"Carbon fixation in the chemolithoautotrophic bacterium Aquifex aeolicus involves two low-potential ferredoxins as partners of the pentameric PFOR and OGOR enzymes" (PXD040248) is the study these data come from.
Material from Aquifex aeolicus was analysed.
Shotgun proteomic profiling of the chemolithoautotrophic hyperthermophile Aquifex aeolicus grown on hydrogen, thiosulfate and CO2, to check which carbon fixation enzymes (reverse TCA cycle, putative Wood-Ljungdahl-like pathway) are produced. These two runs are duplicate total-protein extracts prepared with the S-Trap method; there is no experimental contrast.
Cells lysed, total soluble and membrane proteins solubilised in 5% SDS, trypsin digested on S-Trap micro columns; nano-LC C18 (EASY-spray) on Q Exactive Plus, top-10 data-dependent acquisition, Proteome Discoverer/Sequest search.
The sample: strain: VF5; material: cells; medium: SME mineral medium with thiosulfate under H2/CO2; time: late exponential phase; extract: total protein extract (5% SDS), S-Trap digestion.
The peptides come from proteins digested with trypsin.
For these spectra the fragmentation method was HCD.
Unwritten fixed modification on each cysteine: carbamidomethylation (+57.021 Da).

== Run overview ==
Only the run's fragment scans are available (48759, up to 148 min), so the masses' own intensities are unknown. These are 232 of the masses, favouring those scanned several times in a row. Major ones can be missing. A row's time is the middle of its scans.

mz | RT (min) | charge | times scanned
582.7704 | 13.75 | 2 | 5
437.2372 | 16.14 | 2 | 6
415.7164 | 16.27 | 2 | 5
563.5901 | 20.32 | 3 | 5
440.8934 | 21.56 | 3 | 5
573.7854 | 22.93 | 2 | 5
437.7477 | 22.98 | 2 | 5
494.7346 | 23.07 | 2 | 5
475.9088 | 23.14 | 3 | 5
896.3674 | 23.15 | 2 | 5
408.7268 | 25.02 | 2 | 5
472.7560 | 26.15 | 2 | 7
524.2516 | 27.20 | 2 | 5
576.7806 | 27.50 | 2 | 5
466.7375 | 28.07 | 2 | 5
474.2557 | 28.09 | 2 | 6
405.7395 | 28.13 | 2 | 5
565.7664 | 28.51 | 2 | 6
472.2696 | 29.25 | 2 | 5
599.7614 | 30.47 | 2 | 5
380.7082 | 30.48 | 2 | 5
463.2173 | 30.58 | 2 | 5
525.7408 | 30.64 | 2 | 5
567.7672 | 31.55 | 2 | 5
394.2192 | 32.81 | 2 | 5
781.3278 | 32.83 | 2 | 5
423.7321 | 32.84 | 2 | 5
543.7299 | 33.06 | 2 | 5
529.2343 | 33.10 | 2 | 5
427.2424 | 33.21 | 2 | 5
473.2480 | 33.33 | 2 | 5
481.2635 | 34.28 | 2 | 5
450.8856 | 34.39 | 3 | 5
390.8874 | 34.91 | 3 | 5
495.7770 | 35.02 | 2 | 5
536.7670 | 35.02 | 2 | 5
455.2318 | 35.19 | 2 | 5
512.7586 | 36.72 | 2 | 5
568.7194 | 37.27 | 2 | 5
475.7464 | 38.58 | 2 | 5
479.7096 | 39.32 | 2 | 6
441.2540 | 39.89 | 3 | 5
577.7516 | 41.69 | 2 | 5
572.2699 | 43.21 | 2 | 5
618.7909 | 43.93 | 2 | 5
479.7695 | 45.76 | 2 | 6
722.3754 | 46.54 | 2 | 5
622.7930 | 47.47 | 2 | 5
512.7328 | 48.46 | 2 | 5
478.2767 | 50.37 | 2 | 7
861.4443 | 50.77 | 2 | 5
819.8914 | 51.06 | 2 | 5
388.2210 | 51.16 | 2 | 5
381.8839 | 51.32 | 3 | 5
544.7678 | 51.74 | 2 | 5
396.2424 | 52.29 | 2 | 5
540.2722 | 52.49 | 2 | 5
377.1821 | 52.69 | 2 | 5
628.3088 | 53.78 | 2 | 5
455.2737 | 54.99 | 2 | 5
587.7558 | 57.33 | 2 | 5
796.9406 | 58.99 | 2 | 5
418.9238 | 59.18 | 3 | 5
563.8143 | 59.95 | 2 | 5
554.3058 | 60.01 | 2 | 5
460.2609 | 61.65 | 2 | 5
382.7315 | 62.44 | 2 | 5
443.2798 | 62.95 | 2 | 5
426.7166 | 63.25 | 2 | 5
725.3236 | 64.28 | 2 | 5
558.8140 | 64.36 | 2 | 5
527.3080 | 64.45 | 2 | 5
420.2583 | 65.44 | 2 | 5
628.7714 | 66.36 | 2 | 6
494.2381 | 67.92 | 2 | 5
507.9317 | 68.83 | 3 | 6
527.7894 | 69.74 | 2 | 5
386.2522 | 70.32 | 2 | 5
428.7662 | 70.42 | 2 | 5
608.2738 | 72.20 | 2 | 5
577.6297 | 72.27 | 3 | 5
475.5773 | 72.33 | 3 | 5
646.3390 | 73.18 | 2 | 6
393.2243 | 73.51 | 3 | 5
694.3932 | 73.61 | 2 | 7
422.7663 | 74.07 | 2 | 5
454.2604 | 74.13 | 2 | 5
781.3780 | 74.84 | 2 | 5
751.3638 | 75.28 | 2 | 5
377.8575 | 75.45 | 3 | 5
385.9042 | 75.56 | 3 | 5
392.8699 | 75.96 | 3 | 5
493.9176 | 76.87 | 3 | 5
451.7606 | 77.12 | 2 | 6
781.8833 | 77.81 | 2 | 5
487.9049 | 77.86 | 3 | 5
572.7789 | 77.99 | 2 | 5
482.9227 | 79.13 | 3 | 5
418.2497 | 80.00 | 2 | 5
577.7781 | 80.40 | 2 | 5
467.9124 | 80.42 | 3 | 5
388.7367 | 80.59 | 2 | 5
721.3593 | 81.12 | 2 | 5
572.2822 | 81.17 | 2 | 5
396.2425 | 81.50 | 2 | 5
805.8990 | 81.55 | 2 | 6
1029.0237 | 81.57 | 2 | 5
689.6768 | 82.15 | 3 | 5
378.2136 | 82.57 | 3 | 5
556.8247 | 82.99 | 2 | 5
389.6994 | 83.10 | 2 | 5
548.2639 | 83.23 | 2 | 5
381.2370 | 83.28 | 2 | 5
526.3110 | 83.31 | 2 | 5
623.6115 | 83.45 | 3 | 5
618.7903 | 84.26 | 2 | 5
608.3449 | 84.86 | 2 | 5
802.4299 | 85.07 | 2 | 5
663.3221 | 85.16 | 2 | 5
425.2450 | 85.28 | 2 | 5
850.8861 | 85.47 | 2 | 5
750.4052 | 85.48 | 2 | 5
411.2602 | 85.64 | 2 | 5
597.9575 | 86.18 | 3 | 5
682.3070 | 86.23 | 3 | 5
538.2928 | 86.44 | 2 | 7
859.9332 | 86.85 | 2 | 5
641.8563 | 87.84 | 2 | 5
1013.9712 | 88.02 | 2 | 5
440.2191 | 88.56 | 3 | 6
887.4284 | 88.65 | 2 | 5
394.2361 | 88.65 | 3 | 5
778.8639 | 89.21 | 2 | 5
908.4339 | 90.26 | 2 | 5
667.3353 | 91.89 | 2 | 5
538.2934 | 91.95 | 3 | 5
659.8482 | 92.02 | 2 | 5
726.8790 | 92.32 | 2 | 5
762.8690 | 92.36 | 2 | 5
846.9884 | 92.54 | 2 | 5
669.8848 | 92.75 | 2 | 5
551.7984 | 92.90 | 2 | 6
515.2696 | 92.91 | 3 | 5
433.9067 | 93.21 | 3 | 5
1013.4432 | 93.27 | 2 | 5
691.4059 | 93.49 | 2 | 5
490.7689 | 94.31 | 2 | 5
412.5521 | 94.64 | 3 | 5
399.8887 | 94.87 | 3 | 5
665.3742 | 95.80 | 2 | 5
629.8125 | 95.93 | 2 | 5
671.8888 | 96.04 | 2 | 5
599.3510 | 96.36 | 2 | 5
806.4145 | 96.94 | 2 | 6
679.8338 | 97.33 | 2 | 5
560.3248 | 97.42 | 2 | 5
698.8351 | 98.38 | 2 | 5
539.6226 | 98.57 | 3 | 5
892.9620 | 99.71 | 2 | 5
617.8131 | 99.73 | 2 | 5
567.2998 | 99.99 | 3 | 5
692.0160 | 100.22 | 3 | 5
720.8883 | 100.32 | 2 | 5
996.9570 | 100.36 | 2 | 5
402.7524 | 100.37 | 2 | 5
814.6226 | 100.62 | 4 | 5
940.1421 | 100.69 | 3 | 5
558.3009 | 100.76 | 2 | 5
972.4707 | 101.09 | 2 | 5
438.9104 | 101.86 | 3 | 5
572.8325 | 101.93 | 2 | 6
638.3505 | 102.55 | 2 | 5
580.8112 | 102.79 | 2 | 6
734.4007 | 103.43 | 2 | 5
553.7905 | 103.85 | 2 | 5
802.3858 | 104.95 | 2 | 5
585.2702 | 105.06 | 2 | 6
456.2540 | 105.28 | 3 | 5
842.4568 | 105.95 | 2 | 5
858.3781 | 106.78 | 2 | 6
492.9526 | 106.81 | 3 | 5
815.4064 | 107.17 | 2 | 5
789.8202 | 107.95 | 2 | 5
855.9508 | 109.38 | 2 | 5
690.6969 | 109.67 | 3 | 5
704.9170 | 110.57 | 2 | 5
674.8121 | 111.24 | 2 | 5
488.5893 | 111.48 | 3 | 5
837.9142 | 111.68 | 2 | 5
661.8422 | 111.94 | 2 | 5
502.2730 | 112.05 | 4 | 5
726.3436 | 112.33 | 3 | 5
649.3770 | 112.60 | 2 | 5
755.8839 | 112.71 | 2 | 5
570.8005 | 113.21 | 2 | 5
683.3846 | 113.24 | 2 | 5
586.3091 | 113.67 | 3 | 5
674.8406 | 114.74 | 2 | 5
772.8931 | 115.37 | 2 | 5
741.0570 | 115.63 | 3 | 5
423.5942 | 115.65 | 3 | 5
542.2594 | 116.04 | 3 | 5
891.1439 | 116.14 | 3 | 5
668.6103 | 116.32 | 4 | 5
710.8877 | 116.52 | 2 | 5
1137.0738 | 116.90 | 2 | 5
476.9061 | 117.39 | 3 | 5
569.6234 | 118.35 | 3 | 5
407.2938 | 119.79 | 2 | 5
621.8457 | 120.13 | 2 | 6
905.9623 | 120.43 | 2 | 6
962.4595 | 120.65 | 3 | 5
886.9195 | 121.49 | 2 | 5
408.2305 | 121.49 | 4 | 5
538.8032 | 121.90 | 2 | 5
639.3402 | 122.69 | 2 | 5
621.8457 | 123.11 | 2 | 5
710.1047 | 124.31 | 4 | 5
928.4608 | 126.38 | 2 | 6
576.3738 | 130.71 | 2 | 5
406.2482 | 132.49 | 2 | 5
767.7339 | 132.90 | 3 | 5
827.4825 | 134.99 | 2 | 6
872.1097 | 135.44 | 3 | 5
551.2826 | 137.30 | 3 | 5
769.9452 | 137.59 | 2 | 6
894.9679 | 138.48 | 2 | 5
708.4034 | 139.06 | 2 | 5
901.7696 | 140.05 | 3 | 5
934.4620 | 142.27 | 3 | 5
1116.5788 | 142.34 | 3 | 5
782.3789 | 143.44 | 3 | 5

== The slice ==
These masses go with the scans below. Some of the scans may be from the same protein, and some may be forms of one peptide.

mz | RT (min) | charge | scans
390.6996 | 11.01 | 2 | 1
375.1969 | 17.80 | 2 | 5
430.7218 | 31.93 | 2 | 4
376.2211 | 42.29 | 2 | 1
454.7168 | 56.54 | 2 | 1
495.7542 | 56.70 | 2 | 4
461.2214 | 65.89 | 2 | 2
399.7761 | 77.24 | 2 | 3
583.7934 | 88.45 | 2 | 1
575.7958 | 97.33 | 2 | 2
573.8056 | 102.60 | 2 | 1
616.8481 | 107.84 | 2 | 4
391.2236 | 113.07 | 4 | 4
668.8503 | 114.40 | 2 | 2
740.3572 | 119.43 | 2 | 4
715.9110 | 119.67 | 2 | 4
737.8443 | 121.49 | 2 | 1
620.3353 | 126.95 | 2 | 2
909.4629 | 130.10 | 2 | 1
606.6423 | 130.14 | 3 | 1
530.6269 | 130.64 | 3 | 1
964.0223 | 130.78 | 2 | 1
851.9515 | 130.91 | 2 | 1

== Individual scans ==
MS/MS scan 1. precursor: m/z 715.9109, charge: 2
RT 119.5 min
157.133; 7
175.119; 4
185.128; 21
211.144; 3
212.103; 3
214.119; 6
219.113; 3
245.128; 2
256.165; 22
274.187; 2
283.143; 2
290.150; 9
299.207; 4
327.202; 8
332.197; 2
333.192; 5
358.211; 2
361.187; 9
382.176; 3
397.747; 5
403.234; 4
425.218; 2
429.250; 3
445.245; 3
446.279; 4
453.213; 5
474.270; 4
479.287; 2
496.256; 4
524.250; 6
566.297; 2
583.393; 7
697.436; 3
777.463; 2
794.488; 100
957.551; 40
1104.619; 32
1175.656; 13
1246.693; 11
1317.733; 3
Annotation: [(157.133, "a2"), (175.119, "y1"), (185.128, "b2"), (212.103, "internal-PN"), (214.119, "internal-AAA"), (219.113, "internal-AF"), (256.165, "b3"), (274.187, "y2"), (290.150, "internal-AAF"), (299.207, "a4"), (327.202, "b4"), (361.187, "internal-AAAF"), (382.176, "internal-AFY"), (397.747, "y7 2+"), (446.279, "a5"), (453.213, "internal-AAFY"), (474.270, "b5"), (583.393, "y5"), (697.436, "y6"), (777.463, "y7-NH3"), (794.488, "y7"), (957.551, "y8"), (1104.619, "y9"), (1175.656, "y10"), (1246.693, "y11"), (1317.733, "y12")]
Putative peptide: IAAAFYPNPVIVR, confident, 99%
From: Phosphoenolpyruvate synthase (ppsA, O67899)

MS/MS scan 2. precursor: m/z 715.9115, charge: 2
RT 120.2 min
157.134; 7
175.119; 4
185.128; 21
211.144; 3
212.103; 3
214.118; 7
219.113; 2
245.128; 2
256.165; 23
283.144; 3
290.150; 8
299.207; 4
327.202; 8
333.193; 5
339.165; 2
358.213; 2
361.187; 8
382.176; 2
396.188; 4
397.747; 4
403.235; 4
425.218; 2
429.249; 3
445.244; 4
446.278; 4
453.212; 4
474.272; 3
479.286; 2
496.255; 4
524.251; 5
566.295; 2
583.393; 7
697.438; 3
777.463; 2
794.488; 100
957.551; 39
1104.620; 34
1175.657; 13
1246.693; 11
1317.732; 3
Same precursor as scan 1. Recurring here: scan 1's y6, y7, y7 2+, y8, y9, y10, y11 and y12.
Annotation: [(157.134, "a2"), (175.119, "y1"), (185.128, "b2"), (212.103, "internal-PN"), (214.118, "internal-AAA"), (219.113, "internal-AF"), (256.165, "b3"), (290.150, "internal-AAF"), (299.207, "a4"), (327.202, "b4"), (361.187, "internal-AAAF"), (382.176, "internal-AFY"), (397.747, "y7 2+"), (446.278, "a5"), (453.212, "internal-AAFY"), (474.272, "b5"), (583.393, "y5"), (697.438, "y6"), (777.463, "y7-NH3"), (794.488, "y7"), (957.551, "y8"), (1104.620, "y9"), (1175.657, "y10"), (1246.693, "y11"), (1317.732, "y12")]
Putative peptide: IAAAFYPNPVIVR, confident, 99%
From: Phosphoenolpyruvate synthase (ppsA, O67899)

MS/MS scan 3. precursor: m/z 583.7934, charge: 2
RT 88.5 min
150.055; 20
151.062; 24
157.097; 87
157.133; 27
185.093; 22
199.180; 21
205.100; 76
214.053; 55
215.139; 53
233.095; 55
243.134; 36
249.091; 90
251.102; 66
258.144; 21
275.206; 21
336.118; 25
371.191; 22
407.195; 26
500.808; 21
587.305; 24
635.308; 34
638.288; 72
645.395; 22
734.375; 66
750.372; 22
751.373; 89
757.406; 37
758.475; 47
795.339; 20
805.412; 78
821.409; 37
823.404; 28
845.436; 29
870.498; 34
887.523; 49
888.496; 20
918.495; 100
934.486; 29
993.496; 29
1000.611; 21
Annotation: [(185.093, "b2-CH4SO"), (249.091, "b2"), (258.144, "y2-H2O"), (407.195, "y3"), (635.308, "y5"), (734.375, "y6"), (805.412, "y7"), (918.495, "y8")]
Putative peptide: TM[Oxidation]LAVVEMEK, confident, 99%
From: Phosphoenolpyruvate synthase (ppsA, O67899)

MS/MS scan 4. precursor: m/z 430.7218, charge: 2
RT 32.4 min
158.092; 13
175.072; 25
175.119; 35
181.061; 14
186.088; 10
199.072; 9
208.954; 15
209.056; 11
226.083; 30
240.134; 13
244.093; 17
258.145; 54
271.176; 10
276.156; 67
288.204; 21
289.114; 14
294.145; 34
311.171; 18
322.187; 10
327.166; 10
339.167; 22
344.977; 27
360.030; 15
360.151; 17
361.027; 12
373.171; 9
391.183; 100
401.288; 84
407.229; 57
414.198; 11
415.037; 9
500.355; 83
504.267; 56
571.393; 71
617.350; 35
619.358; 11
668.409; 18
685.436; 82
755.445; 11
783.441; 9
Annotation: [(226.083, "b2-H2O"), (244.093, "b2"), (258.145, "y2-H2O"), (276.156, "y2"), (339.167, "b3-H2O"), (373.171, "y3-H2O"), (391.183, "y3"), (504.267, "y4"), (617.350, "y5")]
Putative peptide: ENLIDEK, confident, 98%
From: Phosphoenolpyruvate synthase (ppsA, O67899)
Apparently also in the isolation window: SSNAVILR [z=2] - b2 175.072, y1 175.119, y2 288.204, b3 289.114, b4 360.151, y3 401.288, y4 500.355, y5 571.393, y6 685.436

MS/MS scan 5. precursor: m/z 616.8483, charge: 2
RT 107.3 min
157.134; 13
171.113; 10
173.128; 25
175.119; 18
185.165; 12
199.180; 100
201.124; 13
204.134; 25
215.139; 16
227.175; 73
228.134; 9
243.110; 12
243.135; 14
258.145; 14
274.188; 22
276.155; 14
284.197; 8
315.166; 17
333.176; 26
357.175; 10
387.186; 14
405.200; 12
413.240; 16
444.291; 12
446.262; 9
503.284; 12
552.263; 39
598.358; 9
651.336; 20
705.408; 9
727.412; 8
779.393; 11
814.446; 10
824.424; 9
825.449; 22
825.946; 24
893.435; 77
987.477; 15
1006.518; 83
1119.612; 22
Annotation: [(199.180, "a2"), (227.175, "b2"), (228.134, "internal-IN"), (243.110, "internal-NQ"), (258.145, "y2-H2O"), (276.155, "y2"), (387.186, "y3-H2O"), (405.200, "y3"), (552.263, "y4"), (651.336, "y5"), (779.393, "y6"), (893.435, "y7"), (1006.518, "y8"), (1119.612, "y9")]
Putative peptide: ILINQVFEEK, confident, 99%
From: Uncharacterized protein aq_1241 (aq_1241, O67286)

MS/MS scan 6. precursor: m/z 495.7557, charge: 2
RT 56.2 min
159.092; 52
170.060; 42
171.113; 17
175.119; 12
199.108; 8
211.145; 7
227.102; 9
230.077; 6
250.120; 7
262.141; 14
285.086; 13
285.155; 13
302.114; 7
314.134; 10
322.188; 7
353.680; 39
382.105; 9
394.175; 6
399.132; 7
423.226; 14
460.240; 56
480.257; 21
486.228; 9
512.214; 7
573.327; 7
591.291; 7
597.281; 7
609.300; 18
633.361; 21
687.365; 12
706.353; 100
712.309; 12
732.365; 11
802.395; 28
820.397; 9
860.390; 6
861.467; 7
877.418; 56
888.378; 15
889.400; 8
Annotation: [(171.113, "b2"), (175.119, "y1"), (199.108, "internal-PE-CO"), (227.102, "internal-PE"), (285.155, "b3"), (314.134, "internal-PES"), (322.188, "y2"), (353.680, "y6 2+"), (480.257, "y4"), (591.291, "y5-H2O"), (609.300, "y5"), (706.353, "y6"), (820.397, "y7"), (860.390, "y8-NH3"), (877.418, "y8")]
Putative peptide: IGNPESAFR, confident, 99%
From: Phosphoenolpyruvate synthase (ppsA, O67899)

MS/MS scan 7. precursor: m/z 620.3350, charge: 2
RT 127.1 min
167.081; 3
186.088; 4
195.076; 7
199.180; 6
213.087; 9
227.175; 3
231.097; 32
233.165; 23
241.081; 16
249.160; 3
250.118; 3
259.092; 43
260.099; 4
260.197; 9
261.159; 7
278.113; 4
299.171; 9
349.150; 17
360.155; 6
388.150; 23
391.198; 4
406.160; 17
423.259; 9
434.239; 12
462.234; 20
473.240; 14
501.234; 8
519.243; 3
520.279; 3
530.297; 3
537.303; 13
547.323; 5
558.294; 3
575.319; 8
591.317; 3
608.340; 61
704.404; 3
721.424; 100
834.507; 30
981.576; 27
Annotation: [(186.088, "internal-AN"), (199.180, "internal-II-CO"), (227.175, "internal-II"), (231.097, "a2"), (233.165, "internal-FI-CO"), (241.081, "b2-H2O"), (250.118, "internal-NY-CO"), (259.092, "b2"), (260.197, "y2"), (261.159, "internal-FI"), (278.113, "internal-NY"), (299.171, "internal-IAN"), (349.150, "internal-ANY"), (388.150, "b3-H2O"), (391.198, "internal-NYI"), (406.160, "b3"), (423.259, "y3"), (462.234, "internal-IANY"), (501.234, "b4-H2O"), (519.243, "b4"), (520.279, "y4-NH3"), (537.303, "y4"), (591.317, "y5-NH3"), (608.340, "y5"), (704.404, "y6-NH3"), (721.424, "y6"), (834.507, "y7"), (981.576, "y8")]
Putative peptide: EEFIIANYIK, confident, 99%
From: Phosphoenolpyruvate synthase (ppsA, O67899)

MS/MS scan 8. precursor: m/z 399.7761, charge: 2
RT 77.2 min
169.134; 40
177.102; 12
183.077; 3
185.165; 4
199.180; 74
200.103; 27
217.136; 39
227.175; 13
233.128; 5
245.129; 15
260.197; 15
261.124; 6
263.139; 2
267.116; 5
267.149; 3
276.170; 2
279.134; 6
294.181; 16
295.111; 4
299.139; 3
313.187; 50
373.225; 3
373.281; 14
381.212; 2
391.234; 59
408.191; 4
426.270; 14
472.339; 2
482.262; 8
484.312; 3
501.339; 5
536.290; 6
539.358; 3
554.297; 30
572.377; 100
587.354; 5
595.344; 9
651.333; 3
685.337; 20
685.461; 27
Annotation: [(199.180, "a2"), (200.103, "internal-AQ"), (227.175, "b2"), (260.197, "y2"), (313.187, "internal-IAQ"), (373.281, "y3"), (426.270, "b4"), (484.312, "y4-NH3"), (501.339, "y4"), (539.358, "b5"), (572.377, "y5"), (685.461, "y6")]
Putative peptide: LIAQLIK, confident, 99%
From: Phosphoenolpyruvate synthase (ppsA, O67899)

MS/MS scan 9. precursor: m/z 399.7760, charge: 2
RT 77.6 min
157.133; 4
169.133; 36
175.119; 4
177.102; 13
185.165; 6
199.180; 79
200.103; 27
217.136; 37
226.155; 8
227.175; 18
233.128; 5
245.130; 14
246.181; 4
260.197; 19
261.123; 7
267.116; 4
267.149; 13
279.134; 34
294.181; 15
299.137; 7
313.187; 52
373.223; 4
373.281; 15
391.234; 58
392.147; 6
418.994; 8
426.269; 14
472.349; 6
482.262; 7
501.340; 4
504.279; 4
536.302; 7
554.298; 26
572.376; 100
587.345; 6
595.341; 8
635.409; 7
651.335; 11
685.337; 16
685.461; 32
The same precursor as scan 8 and at about the same time. Recurring here: that scan's b2, b4, y2, y3, y4, y5 and y6.
Annotation: [(199.180, "a2"), (227.175, "b2"), (260.197, "y2"), (313.187, "internal-IAQ"), (373.281, "y3"), (426.269, "b4"), (501.340, "y4"), (572.376, "y5"), (635.409, "b6-NH3"), (685.461, "y6")]
Putative peptide: LIAQLIK, confident, 98%
From: Phosphoenolpyruvate synthase (ppsA, O67899)

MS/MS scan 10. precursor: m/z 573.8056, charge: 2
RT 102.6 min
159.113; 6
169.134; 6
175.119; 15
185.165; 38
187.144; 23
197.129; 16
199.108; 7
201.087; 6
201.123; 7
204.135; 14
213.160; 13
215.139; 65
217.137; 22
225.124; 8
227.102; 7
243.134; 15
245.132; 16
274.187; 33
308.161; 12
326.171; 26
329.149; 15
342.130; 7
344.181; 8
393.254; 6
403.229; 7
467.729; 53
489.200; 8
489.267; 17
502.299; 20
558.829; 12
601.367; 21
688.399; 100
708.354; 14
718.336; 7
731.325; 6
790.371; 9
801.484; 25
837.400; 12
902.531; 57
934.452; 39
Annotation: [(185.165, "a2"), (204.135, "y2"), (213.160, "b2"), (308.161, "internal-VPE-H2O"), (326.171, "internal-VPE"), (342.130, "internal-PED"), (467.729, "y8 2+"), (489.200, "internal-PEDF"), (708.354, "y6"), (731.325, "internal-PEDFIE"), (837.400, "y7"), (934.452, "y8")]
Putative peptide: IVPEDFIEGK, fairly confident, 90%
From: Uncharacterized protein aq_1241 (aq_1241, O67286)
Apparently also in the isolation window: EITISVVEVR [z=2] - y1 175.119, b2 243.134, y2 274.187, b3 344.181, y3 403.229, y4 502.299, y5 601.367, y6 688.399, y7 801.484, y8 902.531

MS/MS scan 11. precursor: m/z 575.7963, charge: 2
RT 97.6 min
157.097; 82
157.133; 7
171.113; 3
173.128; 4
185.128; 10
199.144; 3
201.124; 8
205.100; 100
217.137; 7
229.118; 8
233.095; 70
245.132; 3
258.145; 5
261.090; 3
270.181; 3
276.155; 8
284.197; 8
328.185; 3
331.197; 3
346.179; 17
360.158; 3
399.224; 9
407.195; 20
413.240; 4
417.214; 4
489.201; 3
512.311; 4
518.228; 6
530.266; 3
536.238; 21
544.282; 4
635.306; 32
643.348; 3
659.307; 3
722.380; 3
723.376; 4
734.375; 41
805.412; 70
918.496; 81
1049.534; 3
Compared with scan 3, the neutral mass is about 15.99 Da lighter. The peaks in common include that scan's y3, y5, y6, y7 and y8. Shifted by that mass: that scan's b2 to 233.095.
Annotation: [(157.133, "internal-LA-CO"), (171.113, "internal-AV"), (185.128, "internal-LA"), (199.144, "internal-VV"), (201.124, "internal-VE-CO"), (205.100, "a2"), (217.137, "internal-ML-CO"), (229.118, "internal-VE"), (233.095, "b2"), (245.132, "internal-ML"), (258.145, "y2-H2O"), (261.090, "internal-EM"), (270.181, "internal-AVV"), (276.155, "y2"), (284.197, "internal-LAV"), (328.185, "internal-VVE"), (346.179, "b3"), (360.158, "internal-VEM"), (399.224, "internal-AVVE"), (407.195, "y3"), (417.214, "b4"), (489.201, "internal-VEME"), (518.228, "y4-H2O"), (536.238, "y4"), (635.306, "y5"), (734.375, "y6"), (805.412, "y7"), (918.496, "y8"), (1049.534, "y9")]
Putative peptide: TMLAVVEMEK, confident, 99%
From: Phosphoenolpyruvate synthase (ppsA, O67899)

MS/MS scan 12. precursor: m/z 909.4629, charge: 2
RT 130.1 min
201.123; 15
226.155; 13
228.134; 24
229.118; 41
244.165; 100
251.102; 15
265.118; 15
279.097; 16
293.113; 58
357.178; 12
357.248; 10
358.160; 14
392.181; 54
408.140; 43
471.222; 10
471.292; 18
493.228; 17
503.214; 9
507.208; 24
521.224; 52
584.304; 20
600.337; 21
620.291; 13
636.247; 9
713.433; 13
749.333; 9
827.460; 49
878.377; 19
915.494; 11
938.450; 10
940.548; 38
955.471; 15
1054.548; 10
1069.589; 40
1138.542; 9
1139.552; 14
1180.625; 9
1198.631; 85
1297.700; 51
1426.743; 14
Annotation: [(201.123, "a2"), (226.155, "y2-H2O"), (228.134, "internal-IN"), (229.118, "b2"), (244.165, "y2"), (251.102, "internal-DY-CO"), (265.118, "internal-YE-CO"), (279.097, "internal-DY"), (293.113, "internal-YE"), (357.178, "internal-EIN"), (357.248, "y3"), (358.160, "internal-EVE"), (392.181, "b3"), (408.140, "internal-DYE"), (471.222, "internal-NLEN"), (471.292, "y4"), (493.228, "a4"), (503.214, "b4-H2O"), (507.208, "internal-DYEV"), (521.224, "b4"), (600.337, "y5"), (620.291, "b5"), (749.333, "b6"), (827.460, "y7"), (878.377, "b7"), (940.548, "y8"), (1069.589, "y9"), (1180.625, "y10-H2O"), (1198.631, "y10"), (1297.700, "y11"), (1426.743, "y12")]
Putative peptide: IDYEVEEINLENIPK, confident, 99%
From: Phosphoenolpyruvate synthase (ppsA, O67899)

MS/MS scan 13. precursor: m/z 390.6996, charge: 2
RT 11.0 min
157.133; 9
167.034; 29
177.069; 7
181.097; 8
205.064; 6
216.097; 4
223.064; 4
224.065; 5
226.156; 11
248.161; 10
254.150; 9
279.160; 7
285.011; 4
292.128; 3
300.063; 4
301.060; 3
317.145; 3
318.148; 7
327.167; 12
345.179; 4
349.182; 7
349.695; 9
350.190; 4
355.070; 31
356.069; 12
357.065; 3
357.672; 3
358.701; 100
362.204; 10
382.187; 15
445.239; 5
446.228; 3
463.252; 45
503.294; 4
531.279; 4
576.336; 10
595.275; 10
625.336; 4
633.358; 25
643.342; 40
Annotation: [(177.069, "a2"), (205.064, "b2"), (248.161, "y2"), (254.150, "b3-CH4SO"), (317.145, "internal-TNT"), (318.148, "b3"), (345.179, "y3-NH3"), (358.701, "precursor-CH4SO 2+"), (362.204, "y3"), (382.187, "precursor-NH3 2+"), (445.239, "y4-H2O"), (446.228, "y4-NH3"), (463.252, "y4"), (576.336, "y5"), (633.358, "y6")]
Putative peptide: M[Oxidation]GLTNTK, confident, 99%
From: Phosphoenolpyruvate synthase (ppsA, O67899)

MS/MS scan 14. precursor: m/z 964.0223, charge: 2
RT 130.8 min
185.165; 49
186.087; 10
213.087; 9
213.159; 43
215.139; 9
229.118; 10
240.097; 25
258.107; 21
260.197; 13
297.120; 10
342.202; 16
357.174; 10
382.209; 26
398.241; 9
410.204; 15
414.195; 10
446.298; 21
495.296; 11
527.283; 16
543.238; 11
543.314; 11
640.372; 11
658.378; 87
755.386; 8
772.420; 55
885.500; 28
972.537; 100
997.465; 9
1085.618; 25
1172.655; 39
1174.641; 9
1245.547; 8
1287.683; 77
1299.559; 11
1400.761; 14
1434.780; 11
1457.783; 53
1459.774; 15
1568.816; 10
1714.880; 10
Annotation: [(185.165, "a2"), (186.087, "internal-QG"), (213.087, "internal-PD"), (213.159, "b2"), (229.118, "internal-VE"), (240.097, "internal-EQ-H2O"), (258.107, "internal-EQ"), (260.197, "y2"), (342.202, "b3"), (357.174, "internal-VEQ"), (446.298, "y4"), (527.283, "b5"), (543.314, "y10 2+"), (640.372, "b6"), (658.378, "y6"), (755.386, "b7"), (772.420, "y7"), (885.500, "y8"), (972.537, "y9"), (1085.618, "y10"), (1172.655, "y11"), (1287.683, "y12"), (1400.761, "y13"), (1457.783, "y14"), (1568.816, "y15-NH3"), (1714.880, "y16")]
Putative peptide: LVEQGIDSISLNPDSVLK, confident, 99%
From: Phosphoenolpyruvate synthase (ppsA, O67899)

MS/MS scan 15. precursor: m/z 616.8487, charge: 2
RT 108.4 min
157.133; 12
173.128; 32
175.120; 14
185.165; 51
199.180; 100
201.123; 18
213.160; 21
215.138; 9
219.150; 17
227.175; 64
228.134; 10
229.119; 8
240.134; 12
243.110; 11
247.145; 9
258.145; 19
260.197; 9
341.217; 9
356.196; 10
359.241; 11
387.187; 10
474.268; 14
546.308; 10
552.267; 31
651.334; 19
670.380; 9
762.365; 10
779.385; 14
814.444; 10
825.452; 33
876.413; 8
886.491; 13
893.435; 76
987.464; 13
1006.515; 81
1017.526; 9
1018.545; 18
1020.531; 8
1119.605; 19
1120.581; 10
The same precursor as scan 5. The peaks in common include scan 5's b2, y4, y5, y6, y7, y8 and y9.
Annotation: [(199.180, "a2"), (219.150, "internal-VF-CO"), (227.175, "b2"), (228.134, "internal-IN"), (243.110, "internal-NQ"), (247.145, "internal-VF"), (258.145, "y2-H2O"), (341.217, "internal-LIN"), (387.187, "y3-H2O"), (552.267, "y4"), (651.334, "y5"), (762.365, "y6-NH3"), (779.385, "y6"), (876.413, "y7-NH3"), (893.435, "y7"), (1006.515, "y8"), (1119.605, "y9")]
Putative peptide: ILINQVFEEK, confident, 99%
From: Uncharacterized protein aq_1241 (aq_1241, O67286)

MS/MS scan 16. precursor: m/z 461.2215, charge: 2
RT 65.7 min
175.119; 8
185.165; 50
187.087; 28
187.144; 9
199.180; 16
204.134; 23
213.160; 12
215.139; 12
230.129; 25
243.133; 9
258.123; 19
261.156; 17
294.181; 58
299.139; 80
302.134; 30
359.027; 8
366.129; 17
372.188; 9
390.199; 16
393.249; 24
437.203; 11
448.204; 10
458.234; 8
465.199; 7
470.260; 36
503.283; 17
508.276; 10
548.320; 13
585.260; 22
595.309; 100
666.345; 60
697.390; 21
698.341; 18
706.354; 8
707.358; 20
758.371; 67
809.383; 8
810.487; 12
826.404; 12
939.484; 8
Annotation: [(294.181, "y2"), (299.139, "a2"), (302.134, "internal-SDV"), (366.129, "internal-YSD"), (393.249, "y3"), (465.199, "internal-YSDV"), (508.276, "y4"), (595.309, "y5"), (758.371, "y6")]
Putative peptide: YYSDVFK, confident, 99%
From: Phosphoenolpyruvate synthase (ppsA, O67899)

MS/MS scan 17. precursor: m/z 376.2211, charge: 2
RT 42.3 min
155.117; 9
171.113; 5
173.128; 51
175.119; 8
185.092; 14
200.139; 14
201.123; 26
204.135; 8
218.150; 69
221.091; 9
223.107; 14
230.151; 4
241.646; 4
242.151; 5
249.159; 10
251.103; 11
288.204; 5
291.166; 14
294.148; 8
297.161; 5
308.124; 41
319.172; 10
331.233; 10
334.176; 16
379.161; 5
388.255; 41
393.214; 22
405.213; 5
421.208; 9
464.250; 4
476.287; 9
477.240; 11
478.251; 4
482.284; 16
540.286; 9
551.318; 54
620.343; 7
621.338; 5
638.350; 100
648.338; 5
Annotation: [(171.113, "internal-GI"), (173.128, "a2"), (200.139, "y2-H2O"), (201.123, "b2"), (218.150, "y2"), (221.091, "internal-YG"), (223.107, "internal-SY-CO"), (242.151, "internal-GIA"), (251.103, "internal-SY"), (308.124, "internal-SYG"), (331.233, "y3"), (334.176, "internal-YGI"), (388.255, "y4"), (393.214, "a4"), (405.213, "internal-YGIA"), (421.208, "b4"), (551.318, "y5"), (620.343, "y6-H2O"), (638.350, "y6")]
Putative peptide: LSYGIAK, confident, 99%
From: Phosphoenolpyruvate synthase (ppsA, O67899)

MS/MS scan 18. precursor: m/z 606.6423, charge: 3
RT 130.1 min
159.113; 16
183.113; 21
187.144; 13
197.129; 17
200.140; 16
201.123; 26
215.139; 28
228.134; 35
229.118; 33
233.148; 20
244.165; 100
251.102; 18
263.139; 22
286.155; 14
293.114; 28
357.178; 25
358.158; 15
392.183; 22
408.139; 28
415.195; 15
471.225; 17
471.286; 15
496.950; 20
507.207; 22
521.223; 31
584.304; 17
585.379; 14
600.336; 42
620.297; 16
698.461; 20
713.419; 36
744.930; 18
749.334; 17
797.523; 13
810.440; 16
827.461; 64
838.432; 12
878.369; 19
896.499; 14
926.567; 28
Same neutral mass as scan 12, at another charge and at about the same time. Shared peaks include that scan's b3, b4, b5, b6, b7, y2, y5 and y7.
Annotation: [(200.140, "internal-IN-CO"), (201.123, "a2"), (228.134, "internal-IN"), (229.118, "b2"), (244.165, "y2"), (293.114, "internal-YE"), (357.178, "internal-EIN"), (358.158, "internal-EVE"), (392.183, "b3"), (408.139, "internal-DYE"), (507.207, "internal-DYEV"), (521.223, "b4"), (600.336, "y5"), (620.297, "b5"), (713.419, "y6"), (749.334, "b6"), (810.440, "y7-NH3"), (827.461, "y7"), (878.369, "b7")]
Putative peptide: IDYEVEEINLENIPK, confident, 99%
From: Phosphoenolpyruvate synthase (ppsA, O67899)

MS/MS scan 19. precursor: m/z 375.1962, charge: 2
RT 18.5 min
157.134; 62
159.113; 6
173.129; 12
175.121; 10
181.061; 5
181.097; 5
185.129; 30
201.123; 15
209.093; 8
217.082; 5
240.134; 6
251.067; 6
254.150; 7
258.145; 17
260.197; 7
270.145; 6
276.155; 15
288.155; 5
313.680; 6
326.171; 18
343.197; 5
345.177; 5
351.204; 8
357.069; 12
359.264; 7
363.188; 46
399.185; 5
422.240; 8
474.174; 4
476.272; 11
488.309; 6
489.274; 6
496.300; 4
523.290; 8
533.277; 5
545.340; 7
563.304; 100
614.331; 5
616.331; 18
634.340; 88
Annotation: [(209.093, "b2-H2O"), (351.204, "y3"), (399.185, "b4"), (422.240, "y4"), (523.290, "y5")]
Putative peptide: EPTAGFK, fairly confident, 90%
From: Uncharacterized protein aq_1241 (aq_1241, O67286)

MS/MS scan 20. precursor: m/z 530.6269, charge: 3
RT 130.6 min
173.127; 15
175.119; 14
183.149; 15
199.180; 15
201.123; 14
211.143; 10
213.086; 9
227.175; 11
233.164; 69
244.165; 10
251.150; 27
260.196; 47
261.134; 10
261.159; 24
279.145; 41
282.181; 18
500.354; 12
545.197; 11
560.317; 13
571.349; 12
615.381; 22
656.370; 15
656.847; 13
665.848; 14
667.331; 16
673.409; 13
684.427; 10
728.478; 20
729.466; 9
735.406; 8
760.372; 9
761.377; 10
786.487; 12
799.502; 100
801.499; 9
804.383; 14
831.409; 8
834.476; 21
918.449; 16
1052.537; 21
Annotation: [(251.150, "a2"), (260.196, "y2"), (261.134, "b2-H2O"), (279.145, "b2"), (282.181, "internal-PLA"), (545.197, "internal-HYED"), (560.317, "b5"), (656.370, "y11 2+"), (656.847, "b11-H2O 2+"), (665.848, "b11 2+"), (667.331, "y5"), (673.409, "b6"), (786.487, "b7"), (804.383, "y6")]
Putative peptide: [Formyl]-IHPLALLHYEDLK, leaning, 80%
From: Phosphoenolpyruvate synthase (ppsA, O67899), if the peptide is right

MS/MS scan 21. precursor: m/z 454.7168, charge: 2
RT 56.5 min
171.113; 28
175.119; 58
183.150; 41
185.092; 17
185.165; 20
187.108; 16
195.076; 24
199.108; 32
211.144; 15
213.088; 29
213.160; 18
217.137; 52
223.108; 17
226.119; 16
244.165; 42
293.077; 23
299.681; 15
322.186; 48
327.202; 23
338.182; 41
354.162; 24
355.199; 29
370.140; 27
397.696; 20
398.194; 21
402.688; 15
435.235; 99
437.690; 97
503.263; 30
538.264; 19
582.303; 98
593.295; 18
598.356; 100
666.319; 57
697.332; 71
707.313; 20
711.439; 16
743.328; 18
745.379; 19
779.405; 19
Annotation: [(175.119, "y1"), (195.076, "b2-NH3"), (338.182, "y2"), (397.696, "y6 2+"), (435.235, "y3"), (582.303, "y4"), (697.332, "y5")]
Putative peptide: NPDFPYR, confident, 99%
From: Uncharacterized protein aq_1241 (aq_1241, O67286)

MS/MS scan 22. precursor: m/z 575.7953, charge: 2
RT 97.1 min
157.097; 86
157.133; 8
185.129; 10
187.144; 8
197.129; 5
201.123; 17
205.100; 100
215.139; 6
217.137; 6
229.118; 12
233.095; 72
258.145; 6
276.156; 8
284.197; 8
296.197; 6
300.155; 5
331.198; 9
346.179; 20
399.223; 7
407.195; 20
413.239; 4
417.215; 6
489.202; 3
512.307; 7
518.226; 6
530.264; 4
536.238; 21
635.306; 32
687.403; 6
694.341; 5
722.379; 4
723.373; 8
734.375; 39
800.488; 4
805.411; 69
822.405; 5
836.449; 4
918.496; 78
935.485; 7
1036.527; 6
The same precursor as scan 11 and at about the same time. Recurring here: that scan's b4, y2, y3, y4, y5, y6, y7 and y8.
Annotation: [(157.133, "internal-LA-CO"), (185.129, "internal-LA"), (201.123, "internal-VE-CO"), (205.100, "a2"), (229.118, "internal-VE"), (233.095, "b2"), (258.145, "y2-H2O"), (276.156, "y2"), (284.197, "internal-LAV"), (346.179, "b3"), (399.223, "internal-AVVE"), (407.195, "y3"), (417.215, "b4"), (489.202, "internal-VEME"), (518.226, "y4-H2O"), (536.238, "y4"), (635.306, "y5"), (734.375, "y6"), (805.411, "y7"), (918.496, "y8")]
Putative peptide: TMLAVVEMEK, confident, 99%
From: Phosphoenolpyruvate synthase (ppsA, O67899)

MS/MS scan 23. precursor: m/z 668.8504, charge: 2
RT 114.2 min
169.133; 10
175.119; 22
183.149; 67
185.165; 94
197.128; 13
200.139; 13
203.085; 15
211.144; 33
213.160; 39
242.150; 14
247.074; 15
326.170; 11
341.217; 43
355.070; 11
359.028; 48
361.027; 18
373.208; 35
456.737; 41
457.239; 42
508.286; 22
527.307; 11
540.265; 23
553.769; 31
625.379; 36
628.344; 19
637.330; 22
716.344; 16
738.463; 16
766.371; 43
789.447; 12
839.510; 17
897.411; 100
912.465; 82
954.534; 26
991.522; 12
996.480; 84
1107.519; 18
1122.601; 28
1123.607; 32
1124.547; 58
Annotation: [(175.119, "y1"), (185.165, "a2"), (213.160, "b2"), (242.150, "internal-LQ"), (341.217, "b3"), (508.286, "y4"), (553.769, "y9-H2O 2+"), (637.330, "y5"), (766.371, "y6"), (897.411, "y7"), (996.480, "y8"), (1107.519, "y9-NH3"), (1124.547, "y9")]
Putative peptide: VLQVMEEYGLR, confident, 99%
From: Phosphoenolpyruvate synthase (ppsA, O67899)
Apparently also in the isolation window: VIPLPVEVDPEK [z=2] - y3 373.208, y6 716.344, y8 912.465, y10 1122.601

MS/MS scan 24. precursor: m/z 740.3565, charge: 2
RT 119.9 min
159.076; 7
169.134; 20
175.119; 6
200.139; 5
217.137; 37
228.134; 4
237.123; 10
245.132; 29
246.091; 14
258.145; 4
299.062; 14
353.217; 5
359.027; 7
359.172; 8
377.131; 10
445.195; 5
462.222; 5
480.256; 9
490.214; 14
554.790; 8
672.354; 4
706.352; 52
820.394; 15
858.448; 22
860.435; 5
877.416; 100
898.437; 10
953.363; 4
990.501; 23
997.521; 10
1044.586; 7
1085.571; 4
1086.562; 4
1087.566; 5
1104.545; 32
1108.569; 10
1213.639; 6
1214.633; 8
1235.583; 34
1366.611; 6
Compared with scan 6, the neutral mass is about 489.20 Da heavier. Recurring here: scan 6's y1, y4, y6, y7 and y8.
Annotation: [(159.076, "internal-SA"), (175.119, "y1"), (200.139, "internal-NI-CO"), (217.137, "a2"), (228.134, "internal-NI"), (245.132, "b2"), (246.091, "internal-MN"), (359.172, "internal-MNI"), (377.131, "internal-MMN"), (462.222, "a4"), (480.256, "y4"), (490.214, "b4"), (706.352, "y6"), (820.394, "y7"), (877.416, "y8"), (990.501, "y9"), (1104.545, "y10"), (1235.583, "y11")]
Putative peptide: IMMNIGNPESAFR, confident, 99%
From: Phosphoenolpyruvate synthase (ppsA, O67899)

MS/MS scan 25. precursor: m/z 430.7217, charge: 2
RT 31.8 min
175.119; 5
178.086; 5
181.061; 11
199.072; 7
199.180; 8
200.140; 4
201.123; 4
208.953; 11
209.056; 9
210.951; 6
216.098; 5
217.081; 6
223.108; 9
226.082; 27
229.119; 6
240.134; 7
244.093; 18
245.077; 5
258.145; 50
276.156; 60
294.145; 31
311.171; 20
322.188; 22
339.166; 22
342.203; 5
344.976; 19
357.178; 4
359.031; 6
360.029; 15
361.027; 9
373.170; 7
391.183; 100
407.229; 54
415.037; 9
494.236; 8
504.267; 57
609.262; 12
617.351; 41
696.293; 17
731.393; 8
The same precursor as scan 4. Shared peaks include scan 4's b2, y2, y3, y4 and y5.
Annotation: [(201.123, "internal-ID-CO"), (216.098, "a2"), (217.081, "internal-DE-CO"), (226.082, "b2-H2O"), (229.119, "internal-ID"), (244.093, "b2"), (245.077, "internal-DE"), (258.145, "y2-H2O"), (276.156, "y2"), (339.166, "b3-H2O"), (342.203, "internal-LID"), (357.178, "b3"), (373.170, "y3-H2O"), (391.183, "y3"), (504.267, "y4"), (617.351, "y5"), (731.393, "y6")]
Putative peptide: ENLIDEK, confident, 99%
From: Phosphoenolpyruvate synthase (ppsA, O67899)

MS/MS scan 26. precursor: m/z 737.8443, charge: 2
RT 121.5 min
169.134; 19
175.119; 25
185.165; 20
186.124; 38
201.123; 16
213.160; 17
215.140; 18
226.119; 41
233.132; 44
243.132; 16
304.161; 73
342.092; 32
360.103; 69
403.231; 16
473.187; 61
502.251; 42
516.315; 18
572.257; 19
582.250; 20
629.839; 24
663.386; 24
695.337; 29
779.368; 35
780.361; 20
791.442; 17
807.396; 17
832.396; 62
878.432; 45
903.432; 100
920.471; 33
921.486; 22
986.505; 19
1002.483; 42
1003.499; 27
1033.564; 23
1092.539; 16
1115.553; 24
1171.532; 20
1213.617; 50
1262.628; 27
Annotation: [(175.119, "y1"), (185.165, "internal-LV-CO"), (213.160, "internal-LV"), (215.140, "internal-EL-CO"), (243.132, "internal-EL"), (304.161, "y2"), (342.092, "b3-H2O"), (360.103, "b3"), (473.187, "b4"), (572.257, "b5"), (582.250, "y4"), (695.337, "y5"), (780.361, "b7"), (832.396, "y6"), (903.432, "y7"), (1171.532, "b10")]
Putative peptide: [Formyl]-DSELVAHLYDER, leaning, 80%
From: Phosphoenolpyruvate synthase (ppsA, O67899), if the peptide is right

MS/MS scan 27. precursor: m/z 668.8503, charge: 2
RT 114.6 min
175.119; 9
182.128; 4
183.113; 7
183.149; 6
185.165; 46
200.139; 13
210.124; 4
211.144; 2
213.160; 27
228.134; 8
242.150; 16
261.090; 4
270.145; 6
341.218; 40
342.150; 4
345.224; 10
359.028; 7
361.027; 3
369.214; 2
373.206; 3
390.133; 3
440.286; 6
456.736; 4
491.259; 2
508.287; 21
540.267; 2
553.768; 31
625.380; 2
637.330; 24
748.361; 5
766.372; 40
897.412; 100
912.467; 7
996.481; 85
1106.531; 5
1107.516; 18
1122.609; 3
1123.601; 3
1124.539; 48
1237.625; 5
Same precursor as scan 23 and at about the same time. The peaks in common include that scan's b3, y1, y4, y5, y6, y7, y8 and y9.
Annotation: [(175.119, "y1"), (185.165, "a2"), (200.139, "internal-QV-CO"), (213.160, "b2"), (228.134, "internal-QV"), (242.150, "internal-LQ"), (261.090, "internal-ME"), (341.218, "b3"), (345.224, "y3"), (390.133, "internal-MEE"), (440.286, "b4"), (491.259, "y4-NH3"), (508.287, "y4"), (553.768, "y9-H2O 2+"), (637.330, "y5"), (748.361, "y6-H2O"), (766.372, "y6"), (897.412, "y7"), (996.481, "y8"), (1106.531, "y9-H2O"), (1107.516, "y9-NH3"), (1124.539, "y9"), (1237.625, "y10")]
Putative peptide: VLQVMEEYGLR, confident, 99%
From: Phosphoenolpyruvate synthase (ppsA, O67899)

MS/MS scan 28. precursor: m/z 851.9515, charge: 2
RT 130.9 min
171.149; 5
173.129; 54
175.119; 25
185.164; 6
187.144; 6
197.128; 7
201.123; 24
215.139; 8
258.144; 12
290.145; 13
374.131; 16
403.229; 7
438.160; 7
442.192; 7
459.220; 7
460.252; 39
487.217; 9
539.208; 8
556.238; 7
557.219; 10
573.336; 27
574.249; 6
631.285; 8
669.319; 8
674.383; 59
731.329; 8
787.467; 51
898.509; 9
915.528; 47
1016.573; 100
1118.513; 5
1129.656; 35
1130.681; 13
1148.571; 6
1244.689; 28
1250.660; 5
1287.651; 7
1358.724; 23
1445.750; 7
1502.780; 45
Annotation: [(173.129, "a2"), (175.119, "y1"), (187.144, "internal-LT-CO"), (197.128, "internal-LT-H2O"), (201.123, "b2"), (215.139, "internal-LT"), (258.144, "b3"), (290.145, "y2"), (374.131, "internal-GSND"), (403.229, "y3"), (442.192, "b5-NH3"), (459.220, "b5"), (460.252, "y4"), (556.238, "b6-H2O"), (557.219, "b6-NH3"), (573.336, "y5"), (574.249, "b6"), (669.319, "b7-H2O"), (674.383, "y6"), (787.467, "y7"), (915.528, "y8"), (1016.573, "y9"), (1129.656, "y10"), (1244.689, "y11"), (1358.724, "y12"), (1445.750, "y13"), (1502.780, "y14")]
Putative peptide: SIGSNDLTQLTLGLDR, confident, 99%
From: Phosphoenolpyruvate synthase (ppsA, O67899)

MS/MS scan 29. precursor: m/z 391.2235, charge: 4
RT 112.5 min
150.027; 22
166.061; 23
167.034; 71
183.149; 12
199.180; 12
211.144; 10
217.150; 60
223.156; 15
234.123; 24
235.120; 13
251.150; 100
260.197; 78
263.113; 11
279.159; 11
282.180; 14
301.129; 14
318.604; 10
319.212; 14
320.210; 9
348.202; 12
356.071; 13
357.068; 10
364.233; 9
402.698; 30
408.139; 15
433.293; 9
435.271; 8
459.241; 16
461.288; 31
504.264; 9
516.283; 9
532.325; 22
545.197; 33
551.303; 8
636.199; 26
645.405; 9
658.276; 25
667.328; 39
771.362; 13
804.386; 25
Annotation: [(183.149, "internal-PL-CO"), (211.144, "internal-PL"), (223.156, "a2"), (235.120, "internal-HP"), (251.150, "b2"), (260.197, "y2"), (282.180, "internal-PLA"), (301.129, "internal-HY"), (320.210, "a3"), (348.202, "b3"), (364.233, "internal-LLH"), (402.698, "y6 2+"), (408.139, "internal-YED"), (433.293, "a4"), (435.271, "internal-ALLH"), (459.241, "y7 2+"), (461.288, "b4"), (504.264, "y4"), (532.325, "b5"), (545.197, "internal-HYED"), (551.303, "y9 2+"), (645.405, "b6"), (667.328, "y5"), (804.386, "y6")]
Putative peptide: IHPLALLHYEDLK, confident, 99%
From: Phosphoenolpyruvate synthase (ppsA, O67899)

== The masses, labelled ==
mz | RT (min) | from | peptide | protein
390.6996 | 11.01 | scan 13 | M[Oxidation]GLTNTK | ppsA
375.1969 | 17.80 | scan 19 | EPTAGFK | aq_1241
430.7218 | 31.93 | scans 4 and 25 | ENLIDEK | ppsA
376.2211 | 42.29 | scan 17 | LSYGIAK | ppsA
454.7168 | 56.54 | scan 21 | NPDFPYR | aq_1241
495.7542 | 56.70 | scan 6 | IGNPESAFR | ppsA
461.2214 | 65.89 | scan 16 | YYSDVFK | ppsA
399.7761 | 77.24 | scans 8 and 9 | LIAQLIK | ppsA
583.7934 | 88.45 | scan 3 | TM[Oxidation]LAVVEMEK | ppsA
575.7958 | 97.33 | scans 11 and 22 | TMLAVVEMEK | ppsA
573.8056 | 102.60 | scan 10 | IVPEDFIEGK | aq_1241
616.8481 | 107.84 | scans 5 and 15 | ILINQVFEEK | aq_1241
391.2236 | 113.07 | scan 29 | IHPLALLHYEDLK | ppsA
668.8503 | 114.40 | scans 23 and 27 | VLQVMEEYGLR | ppsA
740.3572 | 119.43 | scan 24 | IMMNIGNPESAFR | ppsA
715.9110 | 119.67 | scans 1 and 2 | IAAAFYPNPVIVR | ppsA
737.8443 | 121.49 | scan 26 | [Formyl]-DSELVAHLYDER (uncertain) | ppsA, if the peptide is right
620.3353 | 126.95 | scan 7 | EEFIIANYIK | ppsA
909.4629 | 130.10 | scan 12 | IDYEVEEINLENIPK | ppsA
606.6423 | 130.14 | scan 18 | IDYEVEEINLENIPK | ppsA
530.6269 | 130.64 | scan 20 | [Formyl]-IHPLALLHYEDLK (uncertain) | ppsA, if the peptide is right
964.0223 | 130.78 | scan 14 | LVEQGIDSISLNPDSVLK | ppsA
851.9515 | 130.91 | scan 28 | SIGSNDLTQLTLGLDR | ppsA

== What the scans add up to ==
- Scans 1, 2, 3, 4, 6, 7, 8, 9, 11, 12, 13, 14, 16, 17, 18, 22, 23, 24, 25, 27, 28 and 29: 15 peptides of Phosphoenolpyruvate synthase (ppsA, O67899). These scans cover residues 479-493, 498-510, 524-546, 555-561, 617-636, 671-677, 694-700, 715-725, 757-772, 791-797 and 823-850 of its 856 residues. Scans 20 and 26 may belong here too.
- Scans 5, 10, 15, 19 and 21: 4 peptides of Uncharacterized protein aq_1241 (aq_1241, O67286). These scans cover residues 80-86, 95-104, 114-120 and 139-148 of its 150 residues.